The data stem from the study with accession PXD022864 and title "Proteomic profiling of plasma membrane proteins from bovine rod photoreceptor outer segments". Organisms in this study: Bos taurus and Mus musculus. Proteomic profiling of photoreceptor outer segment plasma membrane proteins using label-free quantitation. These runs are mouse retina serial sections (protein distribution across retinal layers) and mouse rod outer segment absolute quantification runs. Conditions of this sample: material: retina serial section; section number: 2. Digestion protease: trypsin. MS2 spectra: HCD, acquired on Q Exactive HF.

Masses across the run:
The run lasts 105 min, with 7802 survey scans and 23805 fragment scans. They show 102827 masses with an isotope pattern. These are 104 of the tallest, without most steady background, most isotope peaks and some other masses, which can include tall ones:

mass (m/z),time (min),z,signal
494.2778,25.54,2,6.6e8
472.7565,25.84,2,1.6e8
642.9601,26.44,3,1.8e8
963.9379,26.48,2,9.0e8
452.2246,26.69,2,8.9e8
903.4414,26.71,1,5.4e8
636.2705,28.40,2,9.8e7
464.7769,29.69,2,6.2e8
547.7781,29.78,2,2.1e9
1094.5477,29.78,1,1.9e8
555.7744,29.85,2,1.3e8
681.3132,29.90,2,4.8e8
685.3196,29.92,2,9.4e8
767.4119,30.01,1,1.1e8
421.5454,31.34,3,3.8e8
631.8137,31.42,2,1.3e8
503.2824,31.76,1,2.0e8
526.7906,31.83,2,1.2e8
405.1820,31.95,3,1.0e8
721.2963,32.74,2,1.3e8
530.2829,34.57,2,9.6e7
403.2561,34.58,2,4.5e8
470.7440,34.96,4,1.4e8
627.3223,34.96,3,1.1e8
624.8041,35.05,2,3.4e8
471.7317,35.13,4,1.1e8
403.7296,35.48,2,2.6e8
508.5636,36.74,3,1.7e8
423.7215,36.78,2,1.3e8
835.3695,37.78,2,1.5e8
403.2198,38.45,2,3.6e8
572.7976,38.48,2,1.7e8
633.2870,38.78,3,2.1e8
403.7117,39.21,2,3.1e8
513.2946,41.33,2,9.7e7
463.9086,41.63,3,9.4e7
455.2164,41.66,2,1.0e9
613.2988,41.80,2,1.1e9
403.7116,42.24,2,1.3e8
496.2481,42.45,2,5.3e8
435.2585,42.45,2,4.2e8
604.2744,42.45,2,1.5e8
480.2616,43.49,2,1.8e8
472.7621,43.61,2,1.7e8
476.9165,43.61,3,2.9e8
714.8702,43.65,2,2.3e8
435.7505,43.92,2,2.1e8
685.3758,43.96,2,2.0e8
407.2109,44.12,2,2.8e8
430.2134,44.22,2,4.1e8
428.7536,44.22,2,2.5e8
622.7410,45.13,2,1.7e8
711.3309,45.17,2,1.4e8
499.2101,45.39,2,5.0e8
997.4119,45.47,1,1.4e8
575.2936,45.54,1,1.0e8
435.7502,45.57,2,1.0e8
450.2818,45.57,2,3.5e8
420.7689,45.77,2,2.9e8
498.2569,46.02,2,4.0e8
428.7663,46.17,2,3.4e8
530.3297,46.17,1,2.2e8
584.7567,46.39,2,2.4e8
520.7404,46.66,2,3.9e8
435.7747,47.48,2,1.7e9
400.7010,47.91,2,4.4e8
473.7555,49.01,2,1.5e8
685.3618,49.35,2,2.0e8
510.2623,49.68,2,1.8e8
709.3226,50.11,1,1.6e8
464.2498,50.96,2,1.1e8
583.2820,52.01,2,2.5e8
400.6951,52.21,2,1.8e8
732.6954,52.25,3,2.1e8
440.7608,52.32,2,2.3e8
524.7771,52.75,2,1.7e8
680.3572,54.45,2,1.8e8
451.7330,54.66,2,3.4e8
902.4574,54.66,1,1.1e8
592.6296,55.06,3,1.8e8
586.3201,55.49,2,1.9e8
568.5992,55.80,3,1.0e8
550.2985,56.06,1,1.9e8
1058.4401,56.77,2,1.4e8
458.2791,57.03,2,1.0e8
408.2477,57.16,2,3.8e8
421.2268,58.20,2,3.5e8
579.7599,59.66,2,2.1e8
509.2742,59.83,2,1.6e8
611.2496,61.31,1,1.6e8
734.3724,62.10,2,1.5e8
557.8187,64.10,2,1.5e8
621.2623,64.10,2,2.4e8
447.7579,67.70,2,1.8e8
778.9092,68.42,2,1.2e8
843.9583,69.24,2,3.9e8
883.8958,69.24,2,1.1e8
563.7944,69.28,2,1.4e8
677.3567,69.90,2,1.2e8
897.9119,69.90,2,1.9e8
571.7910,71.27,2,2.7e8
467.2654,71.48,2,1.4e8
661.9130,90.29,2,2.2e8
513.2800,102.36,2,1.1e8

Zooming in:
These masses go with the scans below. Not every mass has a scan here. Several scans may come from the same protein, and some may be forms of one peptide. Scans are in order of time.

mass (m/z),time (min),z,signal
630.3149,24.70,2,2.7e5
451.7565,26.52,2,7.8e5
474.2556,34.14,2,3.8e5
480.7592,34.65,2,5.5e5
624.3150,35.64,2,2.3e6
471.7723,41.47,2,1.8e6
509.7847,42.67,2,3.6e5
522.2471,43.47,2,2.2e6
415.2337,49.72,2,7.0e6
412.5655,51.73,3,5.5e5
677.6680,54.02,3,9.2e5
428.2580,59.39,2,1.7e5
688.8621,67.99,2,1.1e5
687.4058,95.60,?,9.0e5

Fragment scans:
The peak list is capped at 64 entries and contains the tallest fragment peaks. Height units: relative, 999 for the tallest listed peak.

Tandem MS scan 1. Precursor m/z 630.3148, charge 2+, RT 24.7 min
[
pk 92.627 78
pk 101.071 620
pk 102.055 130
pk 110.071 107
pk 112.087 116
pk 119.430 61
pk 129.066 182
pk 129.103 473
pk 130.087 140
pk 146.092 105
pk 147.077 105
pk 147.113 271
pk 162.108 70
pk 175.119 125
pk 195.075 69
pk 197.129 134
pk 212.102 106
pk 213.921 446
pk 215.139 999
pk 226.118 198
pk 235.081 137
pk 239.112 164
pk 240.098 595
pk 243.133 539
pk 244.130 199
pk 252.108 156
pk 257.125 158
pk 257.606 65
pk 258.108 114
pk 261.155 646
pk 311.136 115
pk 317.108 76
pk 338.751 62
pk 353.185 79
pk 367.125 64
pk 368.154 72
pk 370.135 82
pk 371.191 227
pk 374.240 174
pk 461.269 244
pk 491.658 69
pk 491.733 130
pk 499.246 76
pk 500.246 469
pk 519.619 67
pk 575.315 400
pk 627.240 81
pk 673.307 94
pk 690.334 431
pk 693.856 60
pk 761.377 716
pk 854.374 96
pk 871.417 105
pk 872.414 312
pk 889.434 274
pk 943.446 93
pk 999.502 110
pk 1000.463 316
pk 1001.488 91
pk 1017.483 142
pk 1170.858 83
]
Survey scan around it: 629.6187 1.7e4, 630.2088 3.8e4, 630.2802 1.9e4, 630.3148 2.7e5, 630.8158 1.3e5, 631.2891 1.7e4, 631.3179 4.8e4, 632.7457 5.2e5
Annotated peaks: 101.07: immonium Q, 102.06: immonium E, 129.10: y1-H2O, 130.09: y1-NH3, 147.11: y1, 215.14: a2, 240.10: internal EQ-H2O, 243.13: b2, 244.13: y2-NH3, 257.13: internal QQ, 258.11: internal EQ, 261.16: y2, 317.11: internal DNS, 353.19: b3-H2O, 371.19: b3, 374.24: y3, 461.27: y4, 499.25: b4, 500.25: y9-H2O++, 575.32: y5, 673.31: y6-NH3, 690.33: y6, 761.38: y7, 871.42: y8-H2O, 872.41: y8-NH3, 889.43: y8, 1000.46: y9-NH3, 1017.48: y9
Likeliest peptide: LEQQADNSLNK
Confidence: very high, 99%
From: Centrosomal protein of 290 kDa (Cep290, Q6A078)

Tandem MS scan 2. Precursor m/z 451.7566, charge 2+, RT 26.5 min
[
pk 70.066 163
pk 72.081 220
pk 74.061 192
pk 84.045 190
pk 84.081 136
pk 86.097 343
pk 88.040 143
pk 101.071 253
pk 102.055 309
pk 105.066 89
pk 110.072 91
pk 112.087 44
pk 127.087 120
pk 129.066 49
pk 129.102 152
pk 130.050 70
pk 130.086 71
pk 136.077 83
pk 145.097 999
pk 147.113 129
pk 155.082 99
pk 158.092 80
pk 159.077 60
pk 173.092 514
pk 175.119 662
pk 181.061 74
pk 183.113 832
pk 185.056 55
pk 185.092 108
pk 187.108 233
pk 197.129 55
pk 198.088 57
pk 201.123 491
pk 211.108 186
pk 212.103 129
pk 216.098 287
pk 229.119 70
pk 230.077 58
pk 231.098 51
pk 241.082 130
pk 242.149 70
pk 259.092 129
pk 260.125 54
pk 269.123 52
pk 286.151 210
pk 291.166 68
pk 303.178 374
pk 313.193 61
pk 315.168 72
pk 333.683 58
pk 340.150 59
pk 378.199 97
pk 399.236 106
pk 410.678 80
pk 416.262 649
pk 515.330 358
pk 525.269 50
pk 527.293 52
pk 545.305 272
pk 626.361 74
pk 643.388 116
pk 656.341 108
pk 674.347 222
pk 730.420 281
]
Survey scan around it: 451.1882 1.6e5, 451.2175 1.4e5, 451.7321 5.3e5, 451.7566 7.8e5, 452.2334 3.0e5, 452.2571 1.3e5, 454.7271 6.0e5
Annotated peaks: 72.08: immonium V, 74.06: a1, 84.05: immonium Q-NH3, 86.10: immonium L/I, 101.07: immonium Q, 112.09: immonium R-NH3, 145.10: a2, 155.08: b2-H2O, 158.09: y1-NH3, 159.08: internal AS, 173.09: b2, 175.12: y1, 198.09: internal SQ-H2O, 216.10: internal SQ, 242.15: internal LQ, 260.13: b3, 286.15: y2-NH3, 303.18: y2, 315.17: internal SQV, 399.24: y3-NH3, 416.26: y3, 515.33: y4, 626.36: y5-NH3, 643.39: y5, 730.42: y6
Likeliest peptide: TASQVLQR
Confidence: very high, 99%
From: Solute carrier family 25 member 3 (Slc25a3, Q8VEM8)

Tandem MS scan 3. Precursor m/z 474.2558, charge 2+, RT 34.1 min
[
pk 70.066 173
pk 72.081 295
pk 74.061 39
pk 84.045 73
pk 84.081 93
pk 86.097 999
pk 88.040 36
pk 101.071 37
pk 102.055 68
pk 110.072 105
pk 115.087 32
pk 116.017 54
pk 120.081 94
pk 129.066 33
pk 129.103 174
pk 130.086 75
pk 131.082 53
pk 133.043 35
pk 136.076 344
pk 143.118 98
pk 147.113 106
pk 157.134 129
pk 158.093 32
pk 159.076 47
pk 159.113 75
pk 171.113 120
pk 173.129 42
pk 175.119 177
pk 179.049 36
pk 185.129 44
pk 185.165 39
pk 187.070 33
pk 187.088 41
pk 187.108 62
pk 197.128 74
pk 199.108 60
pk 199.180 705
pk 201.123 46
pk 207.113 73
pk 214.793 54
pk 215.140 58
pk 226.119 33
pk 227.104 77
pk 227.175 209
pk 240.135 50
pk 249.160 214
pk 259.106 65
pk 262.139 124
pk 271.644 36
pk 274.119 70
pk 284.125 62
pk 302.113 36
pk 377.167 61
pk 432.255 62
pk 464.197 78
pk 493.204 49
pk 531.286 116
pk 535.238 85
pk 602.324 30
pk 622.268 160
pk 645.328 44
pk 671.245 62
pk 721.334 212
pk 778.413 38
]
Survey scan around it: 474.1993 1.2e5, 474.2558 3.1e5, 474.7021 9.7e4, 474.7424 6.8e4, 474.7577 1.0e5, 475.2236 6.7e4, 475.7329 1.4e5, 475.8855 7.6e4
Annotated peaks: 72.08: immonium V, 84.08: immonium K-NH3, 86.10: immonium L/I, 88.04: immonium D, 129.10: y1-H2O, 130.09: y1-NH3, 131.08: internal SA-CO, 147.11: y1, 159.08: internal SA, 159.11: internal VS-CO, 187.11: internal VS, 199.18: a2, 227.18: b2, 262.14: y2, 377.17: y3, 464.20: y4, 535.24: y5, 622.27: y6, 721.33: y7
Likeliest peptide: LIVSASDDK
Confidence: moderate, 75%
Next best: LLVSASDDK (very low, 20%)
The sequence fits with Ile and with Leu.
From: WD repeat-containing protein 5 (Wdr5, P61965) (or a close relative)

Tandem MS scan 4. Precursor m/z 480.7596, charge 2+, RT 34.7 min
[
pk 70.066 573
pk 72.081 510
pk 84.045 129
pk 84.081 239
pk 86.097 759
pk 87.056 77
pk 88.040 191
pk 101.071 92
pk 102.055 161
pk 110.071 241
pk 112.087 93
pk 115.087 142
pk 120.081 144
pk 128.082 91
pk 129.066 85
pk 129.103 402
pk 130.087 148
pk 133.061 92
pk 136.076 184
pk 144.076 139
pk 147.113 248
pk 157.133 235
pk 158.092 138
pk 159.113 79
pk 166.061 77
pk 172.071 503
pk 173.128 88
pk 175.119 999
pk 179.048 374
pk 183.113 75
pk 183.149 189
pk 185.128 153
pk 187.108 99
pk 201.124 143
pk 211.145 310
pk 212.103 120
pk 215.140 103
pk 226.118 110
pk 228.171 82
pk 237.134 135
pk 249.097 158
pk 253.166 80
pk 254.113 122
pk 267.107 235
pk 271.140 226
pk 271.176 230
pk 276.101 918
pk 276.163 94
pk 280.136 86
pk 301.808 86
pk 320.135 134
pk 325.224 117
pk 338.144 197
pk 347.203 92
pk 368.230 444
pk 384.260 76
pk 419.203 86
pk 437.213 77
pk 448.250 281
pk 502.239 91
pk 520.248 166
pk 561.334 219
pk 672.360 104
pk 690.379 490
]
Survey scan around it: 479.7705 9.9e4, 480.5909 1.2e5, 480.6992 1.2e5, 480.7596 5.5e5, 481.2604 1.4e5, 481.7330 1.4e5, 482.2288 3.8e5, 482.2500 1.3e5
Annotated peaks: 72.08: immonium V, 84.05: immonium E-H2O, 86.10: immonium L/I, 87.06: a1, 102.06: immonium E, 112.09: immonium R-NH3, 144.08: a2, 158.09: y1-NH3, 172.07: b2, 175.12: y1, 254.11: b3-NH3, 271.14: b3, 276.16: y2, 347.20: y3, 448.25: y4, 561.33: y5, 672.36: y6-H2O, 690.38: y6
Likeliest peptide: NGVELTATR
Confidence: very high, 99%
From: Neuroplastin (Nptn, P97300)

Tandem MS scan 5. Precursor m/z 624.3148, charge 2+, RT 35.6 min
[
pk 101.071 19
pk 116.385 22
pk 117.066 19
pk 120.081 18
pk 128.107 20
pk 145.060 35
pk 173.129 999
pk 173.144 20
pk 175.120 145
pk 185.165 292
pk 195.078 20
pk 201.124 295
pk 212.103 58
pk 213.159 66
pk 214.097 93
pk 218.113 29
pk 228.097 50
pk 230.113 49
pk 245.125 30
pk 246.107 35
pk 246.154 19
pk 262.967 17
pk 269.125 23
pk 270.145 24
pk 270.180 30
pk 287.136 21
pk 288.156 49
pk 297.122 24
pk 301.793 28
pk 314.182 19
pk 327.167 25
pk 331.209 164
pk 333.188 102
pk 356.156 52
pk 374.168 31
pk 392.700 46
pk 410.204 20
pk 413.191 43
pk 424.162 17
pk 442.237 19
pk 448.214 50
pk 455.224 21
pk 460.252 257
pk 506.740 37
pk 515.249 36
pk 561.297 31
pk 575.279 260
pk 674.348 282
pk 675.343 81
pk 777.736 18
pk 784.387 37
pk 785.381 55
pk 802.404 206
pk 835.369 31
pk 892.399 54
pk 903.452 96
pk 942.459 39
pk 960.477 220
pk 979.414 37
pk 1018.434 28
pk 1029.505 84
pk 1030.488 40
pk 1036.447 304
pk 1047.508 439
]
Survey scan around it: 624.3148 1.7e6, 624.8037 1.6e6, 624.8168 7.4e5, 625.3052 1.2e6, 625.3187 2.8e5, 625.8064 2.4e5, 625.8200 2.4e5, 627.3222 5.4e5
Annotated peaks: 101.07: immonium Q, 117.07: internal SG-CO, 145.06: internal SG, 173.13: a2, 175.12: y1, 201.12: b2, 212.10: internal TQ-H2O, 228.10: internal SGT-H2O, 230.11: internal TQ, 246.11: internal SGT, 269.13: internal GTQ-H2O, 270.15: b3-H2O, 287.14: internal GTQ, 288.16: b3, 314.18: y3-NH3, 327.17: b4-H2O, 331.21: y3, 374.17: internal SGTQ, 392.70: y7-H2O++, 442.24: y4-H2O, 460.25: y4, 515.25: y10-H2O++, 575.28: y5, 674.35: y6, 785.38: y7-NH3, 802.40: y7, 903.45: y8, 942.46: y9-H2O, 960.48: y9, 1029.51: y10-H2O, 1030.49: y10-NH3, 1047.51: y10
Likeliest peptide: SLSGTQVDEGVR
Confidence: very high, 99%
From: Dihydropyrimidinase-related protein 3 (Dpysl3, Q62188)

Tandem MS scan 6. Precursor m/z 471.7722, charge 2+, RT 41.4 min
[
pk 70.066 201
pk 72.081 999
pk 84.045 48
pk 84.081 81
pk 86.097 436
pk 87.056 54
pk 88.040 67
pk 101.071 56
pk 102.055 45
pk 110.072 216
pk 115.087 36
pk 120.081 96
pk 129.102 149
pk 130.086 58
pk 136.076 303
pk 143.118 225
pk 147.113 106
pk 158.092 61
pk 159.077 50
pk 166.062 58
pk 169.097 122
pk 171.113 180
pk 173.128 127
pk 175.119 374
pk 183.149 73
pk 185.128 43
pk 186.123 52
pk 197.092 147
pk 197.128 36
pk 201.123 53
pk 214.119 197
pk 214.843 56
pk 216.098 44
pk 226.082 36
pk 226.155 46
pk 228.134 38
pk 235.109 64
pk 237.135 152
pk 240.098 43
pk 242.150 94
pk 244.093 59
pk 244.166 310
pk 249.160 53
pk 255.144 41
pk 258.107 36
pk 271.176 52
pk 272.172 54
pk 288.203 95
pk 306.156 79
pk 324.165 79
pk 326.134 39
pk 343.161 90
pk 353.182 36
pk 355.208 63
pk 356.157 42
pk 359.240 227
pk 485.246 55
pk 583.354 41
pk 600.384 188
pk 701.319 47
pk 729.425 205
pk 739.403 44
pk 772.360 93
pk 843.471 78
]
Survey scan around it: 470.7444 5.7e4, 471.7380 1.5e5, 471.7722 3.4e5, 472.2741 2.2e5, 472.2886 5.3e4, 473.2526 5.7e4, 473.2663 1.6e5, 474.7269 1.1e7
Annotated peaks: 72.08: immonium V, 84.05: immonium E-H2O, 86.10: immonium L/I, 87.06: immonium N, 101.07: immonium Q, 102.06: immonium E, 158.09: y1-NH3, 175.12: y1, 185.13: internal LA, 186.12: a2, 197.09: b2-NH3, 214.12: b2, 216.10: internal NE-CO, 226.08: internal NE-H2O, 240.10: internal EQ-H2O, 242.15: internal QL, 244.09: internal NE, 258.11: internal EQ, 271.18: y2-NH3, 288.20: y2, 326.13: b3-NH3, 343.16: b3, 359.24: y3, 583.35: y5-NH3, 600.38: y5, 729.43: y6, 843.47: y7
Likeliest peptide: VNEQLALR
Confidence: very high, 99%
From: Centrosomal protein of 290 kDa (Cep290, Q6A078)

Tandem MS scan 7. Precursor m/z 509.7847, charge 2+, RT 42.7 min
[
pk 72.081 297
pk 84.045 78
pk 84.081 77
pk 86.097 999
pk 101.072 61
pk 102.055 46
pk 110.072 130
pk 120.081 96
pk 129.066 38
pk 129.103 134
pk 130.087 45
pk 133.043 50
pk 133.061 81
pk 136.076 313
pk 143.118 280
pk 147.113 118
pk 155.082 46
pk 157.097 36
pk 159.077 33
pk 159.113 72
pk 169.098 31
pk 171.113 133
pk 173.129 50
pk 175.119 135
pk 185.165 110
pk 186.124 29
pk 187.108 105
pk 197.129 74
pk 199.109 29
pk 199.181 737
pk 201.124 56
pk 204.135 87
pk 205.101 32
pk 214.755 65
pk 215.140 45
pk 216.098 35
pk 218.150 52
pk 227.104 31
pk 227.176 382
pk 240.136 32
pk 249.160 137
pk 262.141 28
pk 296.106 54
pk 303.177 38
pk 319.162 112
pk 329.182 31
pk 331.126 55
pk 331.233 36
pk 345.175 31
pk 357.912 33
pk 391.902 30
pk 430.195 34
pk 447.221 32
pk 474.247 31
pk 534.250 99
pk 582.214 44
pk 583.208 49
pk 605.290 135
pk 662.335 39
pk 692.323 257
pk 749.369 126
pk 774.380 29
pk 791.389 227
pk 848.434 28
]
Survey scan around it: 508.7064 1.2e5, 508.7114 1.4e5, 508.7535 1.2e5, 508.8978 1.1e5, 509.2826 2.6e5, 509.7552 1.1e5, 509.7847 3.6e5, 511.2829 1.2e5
Annotated peaks: none made
Likeliest peptide: unknown

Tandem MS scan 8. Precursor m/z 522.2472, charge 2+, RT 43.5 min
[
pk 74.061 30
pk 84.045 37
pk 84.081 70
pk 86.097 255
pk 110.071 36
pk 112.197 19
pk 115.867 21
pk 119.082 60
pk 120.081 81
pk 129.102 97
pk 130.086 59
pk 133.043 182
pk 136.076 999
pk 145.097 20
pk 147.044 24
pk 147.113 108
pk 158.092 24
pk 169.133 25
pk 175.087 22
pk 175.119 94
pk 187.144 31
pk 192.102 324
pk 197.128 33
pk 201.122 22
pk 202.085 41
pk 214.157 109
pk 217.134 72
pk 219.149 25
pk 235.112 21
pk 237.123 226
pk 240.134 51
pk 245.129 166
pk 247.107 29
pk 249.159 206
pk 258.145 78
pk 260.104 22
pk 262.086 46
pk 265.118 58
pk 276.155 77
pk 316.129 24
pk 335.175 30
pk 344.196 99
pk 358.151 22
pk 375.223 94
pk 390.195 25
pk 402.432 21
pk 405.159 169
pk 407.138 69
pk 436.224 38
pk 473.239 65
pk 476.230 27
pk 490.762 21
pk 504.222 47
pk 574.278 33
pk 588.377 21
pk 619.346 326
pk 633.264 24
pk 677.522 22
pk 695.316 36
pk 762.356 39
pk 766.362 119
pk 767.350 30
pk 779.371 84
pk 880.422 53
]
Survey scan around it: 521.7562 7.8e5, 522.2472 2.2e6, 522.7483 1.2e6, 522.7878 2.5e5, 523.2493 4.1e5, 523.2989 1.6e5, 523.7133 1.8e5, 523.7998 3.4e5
Annotated peaks: 74.06: immonium T, 84.05: immonium E-H2O, 84.08: immonium K-NH3, 120.08: immonium F, 129.10: y1-H2O, 130.09: y1-NH3, 133.04: immonium C(cam), 136.08: immonium Y, 147.11: y1, 217.13: internal PF-CO, 237.12: a2, 245.13: internal PF, 247.11: b2-H2O, 258.15: y2-H2O, 262.09: internal TC[+57.0215], 265.12: b2, 276.16: y2, 344.20: internal PFV, 375.22: y3, 390.20: y6++, 405.16: internal C[+57.0215]PF, 407.14: b3-H2O, 473.24: internal PFVE, 619.35: y5, 762.36: y6-NH3, 779.37: y6, 880.42: y7
Likeliest peptide: YTC[+57.0215]PFVEK
Confidence: very high, 99%
From: Membrane-associated phosphatidylinositol transfer protein 1 (Pitpnm1, O35954)

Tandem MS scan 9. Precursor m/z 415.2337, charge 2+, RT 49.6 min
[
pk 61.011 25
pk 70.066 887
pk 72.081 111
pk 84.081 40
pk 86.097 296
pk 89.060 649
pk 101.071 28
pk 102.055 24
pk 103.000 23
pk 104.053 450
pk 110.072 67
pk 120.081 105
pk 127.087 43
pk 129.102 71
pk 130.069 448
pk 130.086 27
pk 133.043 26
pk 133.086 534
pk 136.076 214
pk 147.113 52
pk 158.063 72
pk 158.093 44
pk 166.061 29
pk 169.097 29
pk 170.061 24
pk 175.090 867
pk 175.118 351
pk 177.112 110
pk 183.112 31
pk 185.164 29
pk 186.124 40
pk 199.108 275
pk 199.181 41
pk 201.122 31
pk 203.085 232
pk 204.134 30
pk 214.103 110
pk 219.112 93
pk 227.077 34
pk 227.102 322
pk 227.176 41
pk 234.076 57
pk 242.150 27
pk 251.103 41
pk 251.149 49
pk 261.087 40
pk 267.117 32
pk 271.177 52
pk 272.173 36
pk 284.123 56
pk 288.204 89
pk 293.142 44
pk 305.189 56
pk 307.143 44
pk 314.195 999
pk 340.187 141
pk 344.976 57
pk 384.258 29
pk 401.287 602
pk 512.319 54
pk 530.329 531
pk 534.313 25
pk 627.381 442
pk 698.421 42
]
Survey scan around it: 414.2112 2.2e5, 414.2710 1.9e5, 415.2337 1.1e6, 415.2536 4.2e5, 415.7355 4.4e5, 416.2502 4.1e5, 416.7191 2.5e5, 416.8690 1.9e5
Annotated peaks: 70.07: immonium P, 86.10: immonium L/I, 102.06: immonium E, 104.05: immonium M, 158.09: y1-NH3, 169.10: internal AP, 175.09: a2, 175.12: y1, 199.11: internal PE-CO, 199.18: internal LL-CO, 203.09: b2, 227.10: internal PE, 227.18: internal LL, 271.18: y2-NH3, 288.20: y2, 305.19: y5-H2O++, 314.20: y5++, 340.19: internal PEL, 384.26: y3-NH3, 401.29: y3, 512.32: y4-H2O, 530.33: y4, 627.38: y5, 698.42: y6
Likeliest peptide: MAPELLR
Confidence: moderate, 75%

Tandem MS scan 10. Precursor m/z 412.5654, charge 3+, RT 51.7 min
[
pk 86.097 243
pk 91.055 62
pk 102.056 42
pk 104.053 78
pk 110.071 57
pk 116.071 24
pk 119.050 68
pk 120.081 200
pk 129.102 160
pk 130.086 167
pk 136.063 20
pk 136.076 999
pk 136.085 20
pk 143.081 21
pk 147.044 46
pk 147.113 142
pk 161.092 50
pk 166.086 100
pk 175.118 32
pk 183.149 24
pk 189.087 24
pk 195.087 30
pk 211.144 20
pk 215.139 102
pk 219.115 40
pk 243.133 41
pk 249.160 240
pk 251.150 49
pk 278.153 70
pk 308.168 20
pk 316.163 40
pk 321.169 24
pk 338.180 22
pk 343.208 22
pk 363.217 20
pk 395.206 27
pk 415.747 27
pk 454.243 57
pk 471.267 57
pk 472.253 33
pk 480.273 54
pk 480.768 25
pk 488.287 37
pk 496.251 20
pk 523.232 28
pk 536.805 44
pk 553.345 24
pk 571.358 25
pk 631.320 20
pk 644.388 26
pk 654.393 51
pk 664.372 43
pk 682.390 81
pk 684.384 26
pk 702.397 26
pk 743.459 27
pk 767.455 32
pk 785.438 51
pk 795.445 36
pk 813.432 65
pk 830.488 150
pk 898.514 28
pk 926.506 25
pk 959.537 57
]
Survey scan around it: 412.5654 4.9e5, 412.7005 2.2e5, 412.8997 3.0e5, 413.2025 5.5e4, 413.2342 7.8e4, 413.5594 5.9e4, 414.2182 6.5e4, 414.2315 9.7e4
Annotated peaks: 86.10: immonium L/I, 102.06: immonium E, 104.05: immonium M, 129.10: y1-H2O, 130.09: y1-NH3, 136.08: immonium Y, 147.11: y1, 183.15: internal PL-CO, 211.14: internal PL, 215.14: internal LE-CO, 243.13: internal LE, 249.16: a2, 278.15: y2, 343.21: internal SVR, 415.75: y7++, 471.27: y4-NH3, 472.25: internal ESVR, 480.27: y8++, 488.29: y4, 536.81: y9++, 644.39: y5, 743.46: y6, 830.49: y7, 959.54: y8
Likeliest peptide: YLESVRPLMK
Confidence: very high, 99%
From: Carnitine O-palmitoyltransferase 1, liver isoform (Cpt1a, P97742)

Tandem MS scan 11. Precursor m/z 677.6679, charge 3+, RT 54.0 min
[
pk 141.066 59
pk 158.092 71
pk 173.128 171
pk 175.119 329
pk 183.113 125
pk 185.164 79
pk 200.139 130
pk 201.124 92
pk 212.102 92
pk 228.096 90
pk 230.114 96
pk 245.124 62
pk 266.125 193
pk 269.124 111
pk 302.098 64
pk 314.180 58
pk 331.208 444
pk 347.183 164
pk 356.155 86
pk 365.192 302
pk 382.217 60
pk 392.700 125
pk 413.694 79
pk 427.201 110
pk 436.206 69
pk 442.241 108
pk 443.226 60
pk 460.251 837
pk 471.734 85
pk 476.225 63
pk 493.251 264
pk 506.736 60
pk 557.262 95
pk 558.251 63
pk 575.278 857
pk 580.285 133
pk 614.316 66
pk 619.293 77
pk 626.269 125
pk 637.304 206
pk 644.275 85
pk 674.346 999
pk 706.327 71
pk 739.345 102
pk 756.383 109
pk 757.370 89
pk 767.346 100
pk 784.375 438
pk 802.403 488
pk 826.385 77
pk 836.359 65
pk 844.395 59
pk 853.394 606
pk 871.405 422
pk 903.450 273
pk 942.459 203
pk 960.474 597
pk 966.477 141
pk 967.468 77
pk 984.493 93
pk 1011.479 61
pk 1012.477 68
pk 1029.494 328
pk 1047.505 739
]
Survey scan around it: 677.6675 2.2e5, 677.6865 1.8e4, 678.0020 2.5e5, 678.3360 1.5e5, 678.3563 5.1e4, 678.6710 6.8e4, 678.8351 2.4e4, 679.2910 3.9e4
Against scan 5, this peptide measures about 783.37 Da heavier. The peaks in common include scan 5's y3, y4, y5, y6, y7, y8, y9 and y10. Shifted by that mass: that scan's b2 to 984.49 (b9 here).
Annotated peaks: 158.09: y1-NH3, 173.13: internal SL-CO, 175.12: y1, 183.11: internal SL-H2O, 200.14: a2, 201.12: internal SL, 212.10: internal TQ-H2O, 230.11: internal TQ, 266.13: internal HQ, 302.10: internal DEG, 314.18: y3-NH3, 331.21: y3, 347.18: b3-H2O, 365.19: b3, 392.70: y7-H2O++, 427.20: b8-H2O++, 436.21: b8++, 442.24: y4-H2O, 443.23: y4-NH3, 460.25: y4, 471.73: y9-H2O++, 476.23: b4-NH3, 493.25: b4, 557.26: y5-H2O, 558.25: y5-NH3, 575.28: y5, 580.29: b5, 619.29: b6-H2O, 637.30: b6, 674.35: y6, 756.38: a7, 767.35: b7-NH3, 784.38: b7, 802.40: y7, 853.39: b8-H2O, 871.41: b8, 903.45: y8, 942.46: y9-H2O, 960.47: y9, 966.48: b9-H2O, 967.47: b9-NH3, 984.49: b9, 1029.49: y10-H2O, 1047.51: y10
Likeliest peptide: NLHQSGFSLSGTQVDEGVR
Confidence: very high, 99%
From: Dihydropyrimidinase-related protein 3 (Dpysl3, Q62188)

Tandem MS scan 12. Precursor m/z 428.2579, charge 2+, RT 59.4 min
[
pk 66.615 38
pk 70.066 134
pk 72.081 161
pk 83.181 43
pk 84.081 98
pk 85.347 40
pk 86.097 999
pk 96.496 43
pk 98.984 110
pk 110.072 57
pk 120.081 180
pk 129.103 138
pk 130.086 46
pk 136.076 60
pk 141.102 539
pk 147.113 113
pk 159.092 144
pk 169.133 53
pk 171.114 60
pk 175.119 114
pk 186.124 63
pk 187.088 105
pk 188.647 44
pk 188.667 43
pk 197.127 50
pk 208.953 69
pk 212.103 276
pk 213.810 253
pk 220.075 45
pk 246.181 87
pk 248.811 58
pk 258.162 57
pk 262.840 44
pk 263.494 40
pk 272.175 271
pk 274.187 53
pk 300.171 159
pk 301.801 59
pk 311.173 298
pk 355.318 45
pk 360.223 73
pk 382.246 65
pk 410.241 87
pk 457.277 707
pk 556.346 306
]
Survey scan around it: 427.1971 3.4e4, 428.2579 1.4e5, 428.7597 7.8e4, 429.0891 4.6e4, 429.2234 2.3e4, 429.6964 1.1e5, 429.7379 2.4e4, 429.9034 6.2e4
Annotated peaks: 70.07: immonium P, 72.08: immonium V, 84.08: immonium K-NH3, 86.10: immonium L/I, 129.10: y1-H2O, 130.09: y1-NH3, 147.11: y1, 159.09: immonium W, 169.13: internal VP-CO, 197.13: internal VP, 212.10: internal PN, 246.18: y2, 272.18: a2, 300.17: b2, 311.17: internal VPN, 360.22: y3, 410.24: internal VPNV, 457.28: y4, 556.35: y5
Likeliest peptide: IWVPNVK
Confidence: very high, 99%
From: POC1 centriolar protein homolog A (Poc1a, Q8JZX3)

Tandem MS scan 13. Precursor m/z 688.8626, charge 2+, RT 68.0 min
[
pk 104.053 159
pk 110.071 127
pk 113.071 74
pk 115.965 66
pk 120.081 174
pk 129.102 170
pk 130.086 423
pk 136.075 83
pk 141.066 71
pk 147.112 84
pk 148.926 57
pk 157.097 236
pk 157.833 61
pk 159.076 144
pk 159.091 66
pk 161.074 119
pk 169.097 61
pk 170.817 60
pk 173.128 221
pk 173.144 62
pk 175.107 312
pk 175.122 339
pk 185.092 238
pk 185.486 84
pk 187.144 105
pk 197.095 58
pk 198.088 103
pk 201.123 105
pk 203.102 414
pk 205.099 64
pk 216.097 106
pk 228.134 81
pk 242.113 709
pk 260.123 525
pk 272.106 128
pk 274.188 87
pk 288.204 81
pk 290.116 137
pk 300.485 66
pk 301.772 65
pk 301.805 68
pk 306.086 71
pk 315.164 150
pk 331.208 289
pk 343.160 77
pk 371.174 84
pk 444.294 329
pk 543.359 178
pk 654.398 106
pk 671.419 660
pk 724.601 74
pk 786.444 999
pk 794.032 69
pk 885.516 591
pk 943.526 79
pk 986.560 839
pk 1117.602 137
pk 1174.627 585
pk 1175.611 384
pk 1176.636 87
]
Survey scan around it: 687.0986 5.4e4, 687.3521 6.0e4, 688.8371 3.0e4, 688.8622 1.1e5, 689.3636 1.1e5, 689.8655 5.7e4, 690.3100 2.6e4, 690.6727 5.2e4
Annotated peaks: 104.05: immonium M, 129.10: internal GV-CO, 141.07: internal TG-H2O, 157.10: internal GV, 159.08: internal TG, 173.13: internal TV-CO, 175.11: a2, 175.12: y1, 185.09: b2-H2O, 201.12: internal TV, 203.10: b2, 228.13: internal QV, 242.11: b3-H2O, 260.12: b3, 272.11: internal TGM-H2O, 274.19: y2, 290.12: internal TGM, 331.21: y3, 343.16: internal VDQ, 444.29: y4, 543.36: y5, 654.40: y6-NH3, 671.42: y6, 786.44: y7, 885.52: y8, 986.56: y9, 1117.60: y10, 1174.63: y11
Likeliest peptide: TTGMTVDQVLGVR
Confidence: very high, 99%
From: Centrosomal protein of 290 kDa (Cep290, Q6A078)

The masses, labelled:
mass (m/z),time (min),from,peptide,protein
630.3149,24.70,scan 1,LEQQADNSLNK,Cep290
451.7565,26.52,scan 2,TASQVLQR,Slc25a3
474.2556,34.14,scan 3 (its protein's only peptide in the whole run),LIVSASDDK (I or L uncertain),Wdr5 (or a close relative) (rests on one peptide)
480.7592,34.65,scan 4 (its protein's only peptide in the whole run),NGVELTATR,Nptn (rests on one peptide)
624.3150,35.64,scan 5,SLSGTQVDEGVR,Dpysl3
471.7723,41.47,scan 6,VNEQLALR,Cep290
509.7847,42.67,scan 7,unassigned,-
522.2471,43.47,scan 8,YTC[+57.0215]PFVEK,Pitpnm1
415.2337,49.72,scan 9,MAPELLR (uncertain),-
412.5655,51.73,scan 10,YLESVRPLMK,Cpt1a
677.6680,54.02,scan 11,NLHQSGFSLSGTQVDEGVR,Dpysl3
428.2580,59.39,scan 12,IWVPNVK,Poc1a
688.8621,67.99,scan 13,TTGMTVDQVLGVR,Cep290
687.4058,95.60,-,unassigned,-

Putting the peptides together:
- Scans 1, 6 and 13: 3 peptides of Centrosomal protein of 290 kDa (Cep290, Q6A078). These scans cover residues 144-151, 1582-1592 and 1960-1972 of its 2472 residues.
- Scans 5 and 11: 2 peptides of Dihydropyrimidinase-related protein 3 (Dpysl3, Q62188). These scans cover residues 532-550 of its 570 residues.